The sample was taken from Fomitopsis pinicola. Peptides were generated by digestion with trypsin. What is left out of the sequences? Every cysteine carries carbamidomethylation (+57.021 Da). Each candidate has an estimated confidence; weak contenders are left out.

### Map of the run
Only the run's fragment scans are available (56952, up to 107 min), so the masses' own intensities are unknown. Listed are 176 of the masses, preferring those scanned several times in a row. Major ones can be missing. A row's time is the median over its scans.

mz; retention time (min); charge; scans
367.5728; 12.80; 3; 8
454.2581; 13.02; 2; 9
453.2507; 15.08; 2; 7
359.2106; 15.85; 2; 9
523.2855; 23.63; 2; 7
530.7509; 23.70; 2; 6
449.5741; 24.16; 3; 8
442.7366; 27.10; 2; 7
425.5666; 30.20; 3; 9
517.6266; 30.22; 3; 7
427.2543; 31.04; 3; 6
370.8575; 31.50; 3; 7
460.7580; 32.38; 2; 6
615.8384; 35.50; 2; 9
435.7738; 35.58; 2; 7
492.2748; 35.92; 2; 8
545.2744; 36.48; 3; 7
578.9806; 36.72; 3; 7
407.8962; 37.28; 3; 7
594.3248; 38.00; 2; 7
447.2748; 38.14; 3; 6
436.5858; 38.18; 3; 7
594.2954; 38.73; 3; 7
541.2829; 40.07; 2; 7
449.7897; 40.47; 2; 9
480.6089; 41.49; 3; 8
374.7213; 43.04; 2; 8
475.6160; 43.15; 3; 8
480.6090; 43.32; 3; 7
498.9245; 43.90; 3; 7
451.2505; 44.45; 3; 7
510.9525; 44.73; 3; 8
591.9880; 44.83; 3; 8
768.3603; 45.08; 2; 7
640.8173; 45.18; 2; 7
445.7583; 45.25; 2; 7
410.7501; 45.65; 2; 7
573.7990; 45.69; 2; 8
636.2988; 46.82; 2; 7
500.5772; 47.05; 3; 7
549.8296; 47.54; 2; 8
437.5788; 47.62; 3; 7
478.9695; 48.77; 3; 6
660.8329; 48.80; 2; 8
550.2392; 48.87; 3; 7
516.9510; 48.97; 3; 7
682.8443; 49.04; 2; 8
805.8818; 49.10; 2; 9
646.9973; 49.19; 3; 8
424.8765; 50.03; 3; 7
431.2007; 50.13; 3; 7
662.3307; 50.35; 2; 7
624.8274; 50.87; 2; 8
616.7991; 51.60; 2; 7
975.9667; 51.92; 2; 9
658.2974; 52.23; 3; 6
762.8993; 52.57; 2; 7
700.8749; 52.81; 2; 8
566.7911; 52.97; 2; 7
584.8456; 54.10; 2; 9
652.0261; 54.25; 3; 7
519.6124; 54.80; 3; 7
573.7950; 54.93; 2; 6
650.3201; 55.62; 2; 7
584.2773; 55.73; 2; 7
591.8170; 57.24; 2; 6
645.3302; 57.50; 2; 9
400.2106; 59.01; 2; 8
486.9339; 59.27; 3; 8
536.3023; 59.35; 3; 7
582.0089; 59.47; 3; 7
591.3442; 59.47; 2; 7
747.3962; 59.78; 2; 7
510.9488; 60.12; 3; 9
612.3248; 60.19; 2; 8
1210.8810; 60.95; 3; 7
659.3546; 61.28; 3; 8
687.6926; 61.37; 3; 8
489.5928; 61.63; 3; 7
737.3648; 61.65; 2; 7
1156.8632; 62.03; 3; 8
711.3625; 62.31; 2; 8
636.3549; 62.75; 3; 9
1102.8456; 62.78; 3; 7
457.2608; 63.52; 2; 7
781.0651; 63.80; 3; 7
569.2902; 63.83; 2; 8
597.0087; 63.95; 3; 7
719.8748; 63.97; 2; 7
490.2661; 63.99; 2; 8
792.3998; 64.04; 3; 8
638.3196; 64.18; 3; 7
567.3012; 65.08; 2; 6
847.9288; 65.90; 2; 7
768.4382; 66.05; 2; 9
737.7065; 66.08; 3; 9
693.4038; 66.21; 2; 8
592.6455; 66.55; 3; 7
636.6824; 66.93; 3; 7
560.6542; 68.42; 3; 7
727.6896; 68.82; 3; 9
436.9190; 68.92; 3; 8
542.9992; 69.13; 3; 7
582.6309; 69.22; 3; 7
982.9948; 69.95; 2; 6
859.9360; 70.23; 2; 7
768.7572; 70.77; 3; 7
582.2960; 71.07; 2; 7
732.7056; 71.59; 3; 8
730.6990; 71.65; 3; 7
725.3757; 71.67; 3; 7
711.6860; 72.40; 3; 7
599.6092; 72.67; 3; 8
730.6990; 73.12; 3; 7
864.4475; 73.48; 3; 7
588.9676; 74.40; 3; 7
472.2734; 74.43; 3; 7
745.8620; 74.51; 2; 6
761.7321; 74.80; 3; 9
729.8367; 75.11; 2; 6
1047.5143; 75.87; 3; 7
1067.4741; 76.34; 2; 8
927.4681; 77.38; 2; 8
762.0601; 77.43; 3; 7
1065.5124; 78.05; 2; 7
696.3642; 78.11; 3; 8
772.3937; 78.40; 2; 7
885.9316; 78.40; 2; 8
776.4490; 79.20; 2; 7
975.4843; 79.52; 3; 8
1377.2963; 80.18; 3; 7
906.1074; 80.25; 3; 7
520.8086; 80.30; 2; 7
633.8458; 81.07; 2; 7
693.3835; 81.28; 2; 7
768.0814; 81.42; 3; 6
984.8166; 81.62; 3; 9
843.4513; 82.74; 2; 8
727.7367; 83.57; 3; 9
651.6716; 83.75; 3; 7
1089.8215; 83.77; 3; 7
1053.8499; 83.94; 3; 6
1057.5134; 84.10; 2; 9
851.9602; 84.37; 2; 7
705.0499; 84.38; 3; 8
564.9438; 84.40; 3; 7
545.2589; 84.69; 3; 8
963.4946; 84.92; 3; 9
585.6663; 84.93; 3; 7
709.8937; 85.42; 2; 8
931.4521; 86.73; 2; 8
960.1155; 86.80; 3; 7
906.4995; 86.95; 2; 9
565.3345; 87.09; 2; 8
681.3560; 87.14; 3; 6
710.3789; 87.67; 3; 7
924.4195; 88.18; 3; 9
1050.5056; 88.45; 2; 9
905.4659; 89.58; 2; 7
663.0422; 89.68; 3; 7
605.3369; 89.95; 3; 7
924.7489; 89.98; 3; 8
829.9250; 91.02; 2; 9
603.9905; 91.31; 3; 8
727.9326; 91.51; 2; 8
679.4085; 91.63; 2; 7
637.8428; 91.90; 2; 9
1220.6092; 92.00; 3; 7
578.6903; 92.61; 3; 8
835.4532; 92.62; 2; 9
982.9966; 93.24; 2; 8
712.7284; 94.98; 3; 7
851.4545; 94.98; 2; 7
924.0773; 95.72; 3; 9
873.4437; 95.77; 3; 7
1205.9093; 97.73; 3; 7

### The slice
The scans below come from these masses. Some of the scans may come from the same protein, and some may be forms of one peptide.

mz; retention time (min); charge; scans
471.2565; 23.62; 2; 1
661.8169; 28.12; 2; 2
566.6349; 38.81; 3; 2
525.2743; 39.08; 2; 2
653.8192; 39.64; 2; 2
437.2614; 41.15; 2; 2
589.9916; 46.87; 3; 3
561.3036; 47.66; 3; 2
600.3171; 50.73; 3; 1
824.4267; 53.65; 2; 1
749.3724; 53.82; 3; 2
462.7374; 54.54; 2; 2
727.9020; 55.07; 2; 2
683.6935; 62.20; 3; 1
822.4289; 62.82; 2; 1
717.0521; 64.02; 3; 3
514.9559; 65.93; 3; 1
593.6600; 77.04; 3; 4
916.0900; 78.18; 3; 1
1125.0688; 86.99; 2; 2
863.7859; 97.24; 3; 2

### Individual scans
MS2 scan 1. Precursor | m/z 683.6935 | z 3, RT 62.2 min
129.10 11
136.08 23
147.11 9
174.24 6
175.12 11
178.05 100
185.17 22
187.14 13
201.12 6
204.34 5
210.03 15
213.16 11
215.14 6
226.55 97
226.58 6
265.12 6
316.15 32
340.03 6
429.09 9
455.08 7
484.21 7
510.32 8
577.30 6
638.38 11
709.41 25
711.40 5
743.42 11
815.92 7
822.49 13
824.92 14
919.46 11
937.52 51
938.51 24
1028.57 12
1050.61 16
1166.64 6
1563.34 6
Matched peaks: [(175.12, "y1+"), (1028.57, "y8+"), (824.92, "y14++"), (213.16, "b2+"), (815.92, "y14-H2O++"), (185.17, "a2+"), (136.08, "Imm-Y")]
Best candidate: VLSTPAEGEHTLYVTYLR - toss-up

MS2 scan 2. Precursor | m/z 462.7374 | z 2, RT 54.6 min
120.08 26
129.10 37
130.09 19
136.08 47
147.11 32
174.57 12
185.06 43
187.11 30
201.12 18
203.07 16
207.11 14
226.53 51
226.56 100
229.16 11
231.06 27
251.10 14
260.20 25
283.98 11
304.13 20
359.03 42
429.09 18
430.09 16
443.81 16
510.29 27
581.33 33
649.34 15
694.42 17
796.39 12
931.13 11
Matched peaks: [(147.11, "y1+"), (260.20, "y2+"), (510.29, "y4+"), (581.33, "y5+"), (694.42, "y6+"), (231.06, "b2+"), (129.10, "y1-H2O+"), (130.09, "y1-NH3+"), (203.07, "a2+"), (136.08, "Imm-Y")]
Best candidate: DDLASYIK - near certain

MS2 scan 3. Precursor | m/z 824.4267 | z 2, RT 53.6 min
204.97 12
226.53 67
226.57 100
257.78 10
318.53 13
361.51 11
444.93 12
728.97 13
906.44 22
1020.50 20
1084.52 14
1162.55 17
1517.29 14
Matched peaks: [(906.44, "y8+"), (1020.50, "y9+"), (1162.55, "y11+")]
Best candidate: TSILAAANPVGSNYNR - toss-up

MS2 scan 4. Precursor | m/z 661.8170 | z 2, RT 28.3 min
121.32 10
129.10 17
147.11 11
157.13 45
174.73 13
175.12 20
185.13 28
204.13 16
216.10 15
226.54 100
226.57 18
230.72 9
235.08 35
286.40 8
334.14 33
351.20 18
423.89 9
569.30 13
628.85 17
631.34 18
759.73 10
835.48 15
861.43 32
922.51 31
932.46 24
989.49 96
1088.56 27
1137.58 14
Matched peaks: [(175.12, "y1+"), (631.34, "y5+"), (861.43, "y7+"), (989.49, "y9+"), (1088.56, "y10+"), (235.08, "b2+"), (334.14, "b3+")]
Best candidate: M[Oxidation]SVGATEVEVER - near certain

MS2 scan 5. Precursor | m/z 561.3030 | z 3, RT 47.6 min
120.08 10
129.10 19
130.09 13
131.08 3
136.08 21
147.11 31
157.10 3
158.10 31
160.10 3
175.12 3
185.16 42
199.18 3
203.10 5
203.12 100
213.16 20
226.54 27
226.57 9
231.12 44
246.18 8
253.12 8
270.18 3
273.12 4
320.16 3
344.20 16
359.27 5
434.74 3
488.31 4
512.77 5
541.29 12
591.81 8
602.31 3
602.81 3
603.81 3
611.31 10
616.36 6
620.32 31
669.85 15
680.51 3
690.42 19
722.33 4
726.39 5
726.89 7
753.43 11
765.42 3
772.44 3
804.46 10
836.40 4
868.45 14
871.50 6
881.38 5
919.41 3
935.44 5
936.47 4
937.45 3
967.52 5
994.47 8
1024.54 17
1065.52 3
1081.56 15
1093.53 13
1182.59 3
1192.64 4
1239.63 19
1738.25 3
Matched peaks: [(147.11, "y1+"), (246.18, "y2+"), (359.27, "y3+"), (488.31, "y4+"), (616.36, "y5+"), (753.43, "y6+"), (868.45, "y7+"), (967.52, "y8+"), (1024.54, "y9+"), (512.77, "y9++"), (1081.56, "y10+"), (541.29, "y10++"), (591.81, "y11++"), (1239.63, "y12+"), (620.32, "y12++"), (669.85, "y13++"), (726.39, "y14++"), (231.12, "b2+"), (344.20, "b3+"), (129.10, "y1-H2O+"), (130.09, "y1-NH3+"), (611.31, "y12-H2O++"), (203.12, "a2+"), (157.10, "int VG"), (185.16, "int VL-CO"), (213.16, "int VL"), (270.18, "int LVG"), (273.12, "int GTGG"), (726.89, "y14++ isotope")]
Best candidate: MVLVGTGGVDHQELVK - near certain

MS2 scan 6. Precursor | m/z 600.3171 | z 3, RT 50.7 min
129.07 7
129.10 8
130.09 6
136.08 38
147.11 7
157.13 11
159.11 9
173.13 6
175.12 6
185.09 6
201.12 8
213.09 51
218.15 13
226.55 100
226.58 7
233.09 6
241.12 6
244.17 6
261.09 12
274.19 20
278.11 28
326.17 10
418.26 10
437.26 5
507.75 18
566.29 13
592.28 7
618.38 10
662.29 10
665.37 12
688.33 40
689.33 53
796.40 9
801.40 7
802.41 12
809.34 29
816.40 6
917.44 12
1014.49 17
Matched peaks: [(147.11, "y1+"), (218.15, "y2+"), (418.26, "y4+"), (618.38, "y6+"), (437.26, "b4+"), (566.29, "b5+"), (665.37, "b6+"), (796.40, "b7+"), (129.10, "y1-H2O+"), (130.09, "y1-NH3+"), (201.12, "y2-NH3+"), (159.11, "a2+")]
Best candidate: SVLHEVMEQQTVSIAK - near certain

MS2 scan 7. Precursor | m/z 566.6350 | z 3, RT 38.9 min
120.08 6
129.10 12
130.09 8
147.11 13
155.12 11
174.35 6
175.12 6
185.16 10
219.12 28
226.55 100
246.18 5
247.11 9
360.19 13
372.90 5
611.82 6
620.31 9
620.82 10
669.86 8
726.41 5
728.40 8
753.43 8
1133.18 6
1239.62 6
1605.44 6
Relative to scan 5, this peptide measures about 16.00 Da heavier. The peaks in common include scan 5's y1+, y2+, y6+, y12+, y12++ and y13++. Shifted by that mass: that scan's b2+ to 247.11, b3+ to 360.19.
Matched peaks: [(147.11, "y1+"), (246.18, "y2+"), (753.43, "y6+"), (1239.62, "y12+"), (620.31, "y12++"), (669.86, "y13++"), (247.11, "b2+"), (360.19, "b3+"), (129.10, "y1-H2O+"), (130.09, "y1-NH3+"), (219.12, "a2+"), (620.82, "y12++ isotope")]
Best candidate: M[Oxidation]VLVGTGGVDHQELVK - very likely

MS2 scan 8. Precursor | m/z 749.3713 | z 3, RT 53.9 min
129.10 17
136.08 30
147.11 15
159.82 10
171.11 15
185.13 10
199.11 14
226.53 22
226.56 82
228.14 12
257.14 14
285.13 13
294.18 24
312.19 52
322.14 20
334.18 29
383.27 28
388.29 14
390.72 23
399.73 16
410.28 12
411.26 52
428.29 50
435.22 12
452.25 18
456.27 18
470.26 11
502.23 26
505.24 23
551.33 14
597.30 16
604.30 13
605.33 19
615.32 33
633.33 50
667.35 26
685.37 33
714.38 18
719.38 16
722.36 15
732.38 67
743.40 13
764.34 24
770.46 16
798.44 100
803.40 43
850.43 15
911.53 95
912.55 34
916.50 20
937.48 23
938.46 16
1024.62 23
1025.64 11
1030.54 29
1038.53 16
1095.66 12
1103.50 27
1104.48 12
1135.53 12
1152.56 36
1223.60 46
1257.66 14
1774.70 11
Matched peaks: [(505.24, "y5+"), (604.30, "y6+"), (732.38, "y7+"), (803.40, "y8+"), (916.50, "y9+"), (1030.54, "y10+"), (1257.66, "y13+"), (285.13, "b2+"), (764.34, "b7+"), (1103.50, "b11+"), (722.36, "b14++"), (257.14, "a2+"), (136.08, "Imm-Y")]
Best candidate: HFTAYGSPQGGLNLAQVSGGER - very likely
Further peaks fit a co-eluting peptide: RLENATILIANTSMDTDKIK (3+, m/z 749.74): y1+ 147.11, y3+ 388.29, b6+ 685.37, y8+ 937.48, b9+ 1024.62, y9+ 1038.53, b10+ 1095.66, y10+ 1152.56, y11+ 1223.60

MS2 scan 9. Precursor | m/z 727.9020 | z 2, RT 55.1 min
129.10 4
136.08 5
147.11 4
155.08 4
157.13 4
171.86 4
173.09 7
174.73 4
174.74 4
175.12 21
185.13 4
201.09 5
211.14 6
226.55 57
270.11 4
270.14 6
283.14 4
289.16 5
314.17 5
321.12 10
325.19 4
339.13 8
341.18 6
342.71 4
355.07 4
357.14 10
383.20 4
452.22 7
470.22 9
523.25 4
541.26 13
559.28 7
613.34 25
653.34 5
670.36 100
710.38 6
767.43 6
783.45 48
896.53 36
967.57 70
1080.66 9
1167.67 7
Matched peaks: [(175.12, "y1+"), (289.16, "y2+"), (613.34, "y5+"), (670.36, "y6+"), (783.45, "y7+"), (896.53, "y8+"), (967.57, "y9+"), (1080.66, "y10+"), (201.09, "b2+"), (653.34, "y6-NH3+"), (270.11, "b3-H2O+"), (357.14, "b4-H2O+"), (470.22, "b5-H2O+"), (541.26, "b6-H2O+"), (767.43, "b8-H2O+"), (173.09, "a2+"), (155.08, "int GP"), (157.13, "int IA-CO"), (185.13, "int IA"), (283.14, "int GPQ")]
Best candidate: EASSIALIGPQVNR - near certain

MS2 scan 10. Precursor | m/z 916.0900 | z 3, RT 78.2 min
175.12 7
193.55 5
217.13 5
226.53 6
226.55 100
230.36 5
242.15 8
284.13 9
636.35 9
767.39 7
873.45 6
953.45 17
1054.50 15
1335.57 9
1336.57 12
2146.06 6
Matched peaks: [(175.12, "y1+"), (636.35, "y6+"), (767.39, "y7+"), (953.45, "y9+"), (1054.50, "y10+"), (1335.57, "b11+"), (1336.57, "b11+ isotope")]
Best candidate: WGRVEENYGEDPFLTGEMGAAYVR - very likely

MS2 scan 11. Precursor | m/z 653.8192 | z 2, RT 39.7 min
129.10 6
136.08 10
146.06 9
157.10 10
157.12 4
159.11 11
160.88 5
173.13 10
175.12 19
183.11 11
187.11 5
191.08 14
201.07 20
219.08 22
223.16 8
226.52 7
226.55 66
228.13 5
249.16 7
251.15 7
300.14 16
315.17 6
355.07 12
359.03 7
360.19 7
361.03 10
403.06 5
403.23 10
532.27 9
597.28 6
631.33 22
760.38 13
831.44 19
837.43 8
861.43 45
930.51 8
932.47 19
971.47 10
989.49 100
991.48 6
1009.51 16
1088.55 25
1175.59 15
Against scan 4, the neutral mass is about 16.00 Da lighter. Recurring here: scan 4's y1+, y5+, y7+, y9+ and y10+. Shifted by that mass: that scan's b2+ to 219.08.
Matched peaks: [(175.12, "y1+"), (403.23, "y3+"), (532.27, "y4+"), (631.33, "y5+"), (760.38, "y6+"), (861.43, "y7+"), (932.47, "y8+"), (989.49, "y9+"), (1088.55, "y10+"), (1175.59, "y11+"), (219.08, "b2+"), (971.47, "y9-H2O+"), (201.07, "b2-H2O+"), (300.14, "b3-H2O+"), (191.08, "a2+"), (129.10, "int VG-CO"), (157.10, "int VG"), (159.11, "int SV-CO"), (187.11, "int SV"), (228.13, "int VGA"), (315.17, "int SVGA")]
Best candidate: MSVGATEVEVER - near certain

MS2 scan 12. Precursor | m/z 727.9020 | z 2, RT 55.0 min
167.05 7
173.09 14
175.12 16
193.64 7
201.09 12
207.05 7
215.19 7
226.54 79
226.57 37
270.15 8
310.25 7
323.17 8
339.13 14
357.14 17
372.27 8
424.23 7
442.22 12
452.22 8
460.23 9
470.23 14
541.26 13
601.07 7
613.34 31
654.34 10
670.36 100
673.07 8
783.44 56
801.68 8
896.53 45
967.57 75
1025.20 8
The same precursor as scan 9 and at about the same time. The peaks in common include scan 9's b2+, y1+, y5+, y6+, y7+, y8+ and y9+.
Matched peaks: [(175.12, "y1+"), (613.34, "y5+"), (670.36, "y6+"), (783.44, "y7+"), (896.53, "y8+"), (967.57, "y9+"), (201.09, "b2+"), (357.14, "b4-H2O+"), (470.23, "b5-H2O+"), (541.26, "b6-H2O+"), (173.09, "a2+")]
Best candidate: EASSIALIGPQVNR - near certain

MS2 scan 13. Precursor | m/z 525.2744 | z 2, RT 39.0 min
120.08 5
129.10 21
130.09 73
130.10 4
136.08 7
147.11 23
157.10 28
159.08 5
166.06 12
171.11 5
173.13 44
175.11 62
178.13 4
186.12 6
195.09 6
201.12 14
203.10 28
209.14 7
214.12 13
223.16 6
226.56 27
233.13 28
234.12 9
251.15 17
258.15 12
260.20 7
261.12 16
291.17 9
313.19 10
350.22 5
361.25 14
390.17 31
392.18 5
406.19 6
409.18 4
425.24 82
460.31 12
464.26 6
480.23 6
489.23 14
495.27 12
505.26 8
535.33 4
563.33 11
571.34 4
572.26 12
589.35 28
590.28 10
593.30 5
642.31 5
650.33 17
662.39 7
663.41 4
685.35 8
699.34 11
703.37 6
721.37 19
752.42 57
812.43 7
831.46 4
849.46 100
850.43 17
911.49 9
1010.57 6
Matched peaks: [(480.23, "y4+"), (593.30, "y5+"), (650.33, "y6+"), (721.37, "y7+"), (201.12, "b2+"), (258.15, "b3+"), (703.37, "y7-H2O+"), (173.13, "a2+")]
Best candidate: SLGAAGLMSSR - very likely
Further peaks fit a co-eluting peptide: LHVNVVVIGHVDSGK (3+, m/z 524.97): y1+ 147.11, b2+ 251.15, y3+ 291.17, b3+ 350.22, y4+ 406.19, b4+ 464.26, y5+ 505.26, b5+ 563.33, y7+ 699.34, y8+ 812.43, y10+ 1010.57

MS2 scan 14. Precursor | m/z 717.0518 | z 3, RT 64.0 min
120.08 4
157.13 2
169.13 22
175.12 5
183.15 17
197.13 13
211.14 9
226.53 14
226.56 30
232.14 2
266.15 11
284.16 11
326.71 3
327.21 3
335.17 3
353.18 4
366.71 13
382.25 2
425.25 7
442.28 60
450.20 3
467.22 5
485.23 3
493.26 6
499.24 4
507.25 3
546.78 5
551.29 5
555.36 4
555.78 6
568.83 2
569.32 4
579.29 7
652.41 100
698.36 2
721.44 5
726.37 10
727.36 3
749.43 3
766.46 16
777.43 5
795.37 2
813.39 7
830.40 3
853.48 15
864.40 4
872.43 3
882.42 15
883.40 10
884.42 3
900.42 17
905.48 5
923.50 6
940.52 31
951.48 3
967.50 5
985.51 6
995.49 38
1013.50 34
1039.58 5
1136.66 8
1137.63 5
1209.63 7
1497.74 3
Matched peaks: [(175.12, "y1+"), (232.14, "y2+"), (442.28, "y4+"), (555.36, "y5+"), (652.41, "y6+"), (326.71, "y6++"), (766.46, "y7+"), (853.48, "y8+"), (940.52, "y9+"), (1039.58, "y10+"), (1136.66, "y11+"), (568.83, "y11++"), (579.29, "b5+"), (726.37, "b6+"), (813.39, "b7+"), (900.42, "b8+"), (1013.50, "b9+"), (507.25, "b9++"), (555.78, "b10++"), (1209.63, "b11+"), (1497.74, "b14+"), (327.21, "y3-H2O+"), (425.25, "y4-NH3+"), (749.43, "y7-NH3+"), (923.50, "y9-NH3+"), (777.43, "y15-NH3++"), (795.37, "b7-H2O+"), (882.42, "b8-H2O+"), (883.40, "b8-NH3+"), (995.49, "b9-H2O+"), (546.78, "b10-H2O++"), (157.13, "a2+"), (551.29, "a5+"), (698.36, "a6+"), (872.43, "a8+"), (985.51, "a9+"), (169.13, "int PV-CO"), (183.15, "int LP-CO"), (197.13, "int PV"), (211.14, "int LP"), (266.15, "int PVS-H2O"), (284.16, "int PVS"), (485.23, "int PVSSN"), (120.08, "Imm-F")]
Best candidate: LAEQHFSSLPVSSNPIPLGR - near certain

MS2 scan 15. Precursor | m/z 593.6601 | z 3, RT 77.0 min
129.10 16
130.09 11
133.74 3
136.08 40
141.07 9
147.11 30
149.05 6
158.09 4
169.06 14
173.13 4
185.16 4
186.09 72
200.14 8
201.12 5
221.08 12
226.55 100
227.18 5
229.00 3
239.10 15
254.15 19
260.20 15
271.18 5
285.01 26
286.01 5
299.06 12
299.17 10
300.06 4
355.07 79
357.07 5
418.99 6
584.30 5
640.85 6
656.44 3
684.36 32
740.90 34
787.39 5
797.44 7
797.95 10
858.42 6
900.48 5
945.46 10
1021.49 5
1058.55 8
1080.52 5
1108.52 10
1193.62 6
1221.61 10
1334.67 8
Matched peaks: [(147.11, "y1+"), (260.20, "y2+"), (584.30, "y10++"), (640.85, "y11++"), (684.36, "y12++"), (740.90, "y13++"), (797.44, "y14++"), (186.09, "b2+"), (299.17, "b3+"), (129.10, "y1-H2O+"), (130.09, "y1-NH3+"), (169.06, "b2-NH3+"), (158.09, "a2+"), (271.18, "a3+"), (136.08, "Imm-Y")]
Best candidate: ANILSISRDDLASYIK - very likely

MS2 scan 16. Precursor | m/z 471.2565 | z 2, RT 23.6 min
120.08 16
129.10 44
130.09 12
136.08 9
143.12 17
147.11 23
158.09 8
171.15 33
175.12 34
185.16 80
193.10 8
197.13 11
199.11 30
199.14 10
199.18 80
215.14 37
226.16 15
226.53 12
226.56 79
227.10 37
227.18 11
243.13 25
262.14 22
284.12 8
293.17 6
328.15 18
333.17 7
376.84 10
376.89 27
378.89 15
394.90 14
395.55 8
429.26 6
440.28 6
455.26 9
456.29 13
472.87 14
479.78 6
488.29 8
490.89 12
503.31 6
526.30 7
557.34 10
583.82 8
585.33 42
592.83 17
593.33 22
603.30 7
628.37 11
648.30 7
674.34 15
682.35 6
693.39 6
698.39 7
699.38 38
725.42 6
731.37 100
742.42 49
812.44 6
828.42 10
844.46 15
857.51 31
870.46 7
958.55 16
Matched peaks: [(175.12, "y1+"), (488.29, "y4+"), (585.33, "y5+"), (293.17, "y5++"), (699.38, "y6+"), (828.42, "y7+"), (243.13, "b2+"), (158.09, "y1-NH3+"), (682.35, "y6-NH3+"), (215.14, "a2+")]
Best candidate: LENPAIER - near certain

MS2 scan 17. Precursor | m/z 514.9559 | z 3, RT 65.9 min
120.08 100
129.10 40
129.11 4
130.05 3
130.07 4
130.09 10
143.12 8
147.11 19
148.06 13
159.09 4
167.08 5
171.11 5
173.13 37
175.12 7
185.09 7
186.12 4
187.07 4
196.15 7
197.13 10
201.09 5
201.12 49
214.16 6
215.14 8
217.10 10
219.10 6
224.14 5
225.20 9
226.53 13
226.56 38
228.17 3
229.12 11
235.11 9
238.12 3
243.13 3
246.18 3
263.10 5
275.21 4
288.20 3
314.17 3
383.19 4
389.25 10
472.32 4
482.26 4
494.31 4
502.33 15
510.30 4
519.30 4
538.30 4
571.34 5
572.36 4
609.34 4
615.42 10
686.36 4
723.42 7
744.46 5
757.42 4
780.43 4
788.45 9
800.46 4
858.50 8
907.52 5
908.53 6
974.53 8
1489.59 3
Matched peaks: [(147.11, "y1+"), (275.21, "y2+"), (788.45, "y7+"), (974.53, "y8+"), (201.12, "b2+"), (129.10, "y1-H2O+"), (130.09, "y1-NH3+"), (173.13, "a2+"), (159.09, "Imm-W")]
Best candidate: SLAPSIWALDDVKK - likely

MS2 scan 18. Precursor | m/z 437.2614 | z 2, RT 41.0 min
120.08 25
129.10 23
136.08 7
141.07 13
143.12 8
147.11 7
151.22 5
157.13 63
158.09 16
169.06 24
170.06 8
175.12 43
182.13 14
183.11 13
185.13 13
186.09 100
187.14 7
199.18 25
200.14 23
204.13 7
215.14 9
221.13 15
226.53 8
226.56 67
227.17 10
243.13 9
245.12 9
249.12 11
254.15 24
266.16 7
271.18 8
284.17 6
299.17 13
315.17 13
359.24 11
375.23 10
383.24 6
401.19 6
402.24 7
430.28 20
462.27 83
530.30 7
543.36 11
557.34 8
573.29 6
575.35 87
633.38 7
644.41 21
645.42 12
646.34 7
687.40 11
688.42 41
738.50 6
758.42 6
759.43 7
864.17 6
Matched peaks: [(175.12, "y1+"), (375.23, "y3+"), (462.27, "y4+"), (575.35, "y5+"), (186.09, "b2+"), (299.17, "b3+"), (245.12, "y2-NH3+"), (557.34, "y5-H2O+"), (169.06, "b2-NH3+"), (158.09, "a2+"), (271.18, "a3+"), (199.18, "int IL-CO"), (227.17, "int IL")]
Best candidate: ANILSISR - near certain

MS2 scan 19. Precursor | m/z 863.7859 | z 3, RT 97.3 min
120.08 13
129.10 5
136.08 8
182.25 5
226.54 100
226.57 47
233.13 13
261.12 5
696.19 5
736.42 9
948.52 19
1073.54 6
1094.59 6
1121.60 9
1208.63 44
Matched peaks: [(736.42, "y6+"), (948.52, "y8+"), (1208.63, "y10+"), (1121.60, "b10+"), (120.08, "Imm-F"), (136.08, "Imm-Y")]
Best candidate: TKFALGLFENPYPYPDYLATLR - toss-up

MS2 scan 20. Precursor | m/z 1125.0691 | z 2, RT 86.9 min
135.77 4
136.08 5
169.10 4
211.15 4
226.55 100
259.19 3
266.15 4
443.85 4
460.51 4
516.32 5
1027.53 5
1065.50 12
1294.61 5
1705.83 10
Matched peaks: [(1065.50, "y8+"), (1294.61, "y11+"), (1705.83, "y15+"), (211.15, "b2+"), (136.08, "Imm-Y")]
Best candidate: LPVSFPQSVGTAPAFYNYYK - toss-up

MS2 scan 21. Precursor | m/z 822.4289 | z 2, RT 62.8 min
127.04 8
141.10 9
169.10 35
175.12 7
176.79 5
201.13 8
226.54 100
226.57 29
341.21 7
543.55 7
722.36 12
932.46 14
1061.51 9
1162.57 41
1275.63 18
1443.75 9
Matched peaks: [(175.12, "y1+"), (932.46, "y8+"), (1061.51, "y9+"), (1162.57, "y10+"), (1275.63, "y11+"), (1443.75, "y13+"), (722.36, "y13++"), (201.13, "b2+")]
Best candidate: ISPAITEEASEELVR - very likely

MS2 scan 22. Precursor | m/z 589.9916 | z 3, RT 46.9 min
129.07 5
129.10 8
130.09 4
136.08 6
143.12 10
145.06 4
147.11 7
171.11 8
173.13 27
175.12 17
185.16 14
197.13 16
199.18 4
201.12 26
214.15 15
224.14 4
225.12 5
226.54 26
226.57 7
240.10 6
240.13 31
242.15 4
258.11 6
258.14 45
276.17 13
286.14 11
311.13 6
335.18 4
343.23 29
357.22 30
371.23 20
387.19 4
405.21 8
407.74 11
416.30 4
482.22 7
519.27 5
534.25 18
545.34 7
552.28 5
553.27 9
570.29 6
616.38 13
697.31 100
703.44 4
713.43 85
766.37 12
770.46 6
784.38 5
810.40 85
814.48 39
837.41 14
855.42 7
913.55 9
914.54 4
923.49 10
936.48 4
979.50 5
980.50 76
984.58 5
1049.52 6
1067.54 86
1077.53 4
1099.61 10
Matched peaks: [(175.12, "y1+"), (416.30, "y3+"), (545.34, "y4+"), (616.38, "y5+"), (713.43, "y6+"), (357.22, "y6++"), (814.48, "y7+"), (407.74, "y7++"), (913.55, "y8+"), (984.58, "y9+"), (1099.61, "y10+"), (242.15, "b2+"), (570.29, "b5+"), (784.38, "b7+"), (855.42, "b8+"), (224.14, "b2-H2O+"), (225.12, "b2-NH3+"), (482.22, "b4-NH3+"), (552.28, "b5-H2O+"), (553.27, "b5-NH3+"), (766.37, "b7-H2O+"), (837.41, "b8-H2O+"), (936.48, "b9-H2O+"), (214.15, "a2+"), (286.14, "int AVD"), (387.19, "int DAVT")]
Best candidate: QLEQAVDAVTPAEIKR - near certain
Further peaks fit a co-eluting peptide: ISGLIYEETR (2+, m/z 590.81): b2+ 201.12, b3+ 258.14, y2+ 276.17, y3+ 405.21, y4+ 534.25, y5+ 697.31, y6+ 810.40, y7+ 923.49, y8+ 980.50, y9+ 1067.54

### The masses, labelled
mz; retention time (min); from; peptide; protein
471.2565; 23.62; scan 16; LENPAIER; mitochondrial processing peptidase (S8E5F8)
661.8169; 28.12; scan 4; M[Oxidation]SVGATEVEVER; mitochondrial processing peptidase (S8E5F8)
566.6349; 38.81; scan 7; M[Oxidation]VLVGTGGVDHQELVK; mitochondrial processing peptidase (S8E5F8)
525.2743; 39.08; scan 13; SLGAAGLMSSR; mitochondrial processing peptidase (S8E5F8)
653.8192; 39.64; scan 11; MSVGATEVEVER; mitochondrial processing peptidase (S8E5F8)
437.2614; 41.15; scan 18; ANILSISR; mitochondrial processing peptidase (S8E5F8)
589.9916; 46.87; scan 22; QLEQAVDAVTPAEIKR; mitochondrial processing peptidase (S8E5F8)
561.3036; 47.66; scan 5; MVLVGTGGVDHQELVK; mitochondrial processing peptidase (S8E5F8)
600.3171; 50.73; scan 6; SVLHEVMEQQTVSIAK; DNA replication licensing factor MCM4 (S8F3R6)
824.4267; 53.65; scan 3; TSILAAANPVGSNYNR (uncertain); DNA replication licensing factor MCM4 (S8F3R6), if the peptide is right
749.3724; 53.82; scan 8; HFTAYGSPQGGLNLAQVSGGER; Fibronectin type III-like domain-containing protein (S8E4U6)
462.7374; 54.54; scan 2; DDLASYIK; mitochondrial processing peptidase (S8E5F8)
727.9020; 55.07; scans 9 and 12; EASSIALIGPQVNR; Fibronectin type III-like domain-containing protein (S8E4U6)
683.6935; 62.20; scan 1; VLSTPAEGEHTLYVTYLR (uncertain); DNA replication licensing factor MCM4 (S8F3R6), if the peptide is right
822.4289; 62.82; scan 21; ISPAITEEASEELVR; DNA replication licensing factor MCM4 (S8F3R6)
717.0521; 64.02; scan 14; LAEQHFSSLPVSSNPIPLGR; mitochondrial processing peptidase (S8E5F8)
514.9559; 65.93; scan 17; SLAPSIWALDDVKK (uncertain); DNA replication licensing factor MCM4 (S8F3R6), if the peptide is right
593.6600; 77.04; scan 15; ANILSISRDDLASYIK; mitochondrial processing peptidase (S8E5F8)
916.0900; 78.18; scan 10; WGRVEENYGEDPFLTGEMGAAYVR; Fibronectin type III-like domain-containing protein (S8E4U6)
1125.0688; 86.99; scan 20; LPVSFPQSVGTAPAFYNYYK (uncertain); Fibronectin type III-like domain-containing protein (S8E4U6), if the peptide is right
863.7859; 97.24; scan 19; TKFALGLFENPYPYPDYLATLR (uncertain); Fibronectin type III-like domain-containing protein (S8E4U6), if the peptide is right

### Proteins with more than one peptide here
- Scans 2, 4, 5, 7, 11, 13, 14, 15, 16, 18 and 22: 9 peptides of mitochondrial processing peptidase (FOMPIDRAFT_1023870, S8E5F8, Fomitopsis schrenkii). These scans cover residues 147-154, 197-212, 220-255, 310-320, 373-384 and 422-437 of its 474 residues.
- Scans 6 and 21: 2 peptides of DNA replication licensing factor MCM4 (FOMPIDRAFT_141428, S8F3R6, Fomitopsis schrenkii). These scans cover residues 634-649 and 748-762 of its 925 residues. Scans 1, 3 and 17 may belong here too.
- Scans 8, 9, 10 and 12: 3 peptides of Fibronectin type III-like domain-containing protein (FOMPIDRAFT_281612, S8E4U6, Fomitopsis schrenkii). These scans cover residues 220-243, 267-288 and 473-486 of its 832 residues. Scans 19 and 20 may belong here too.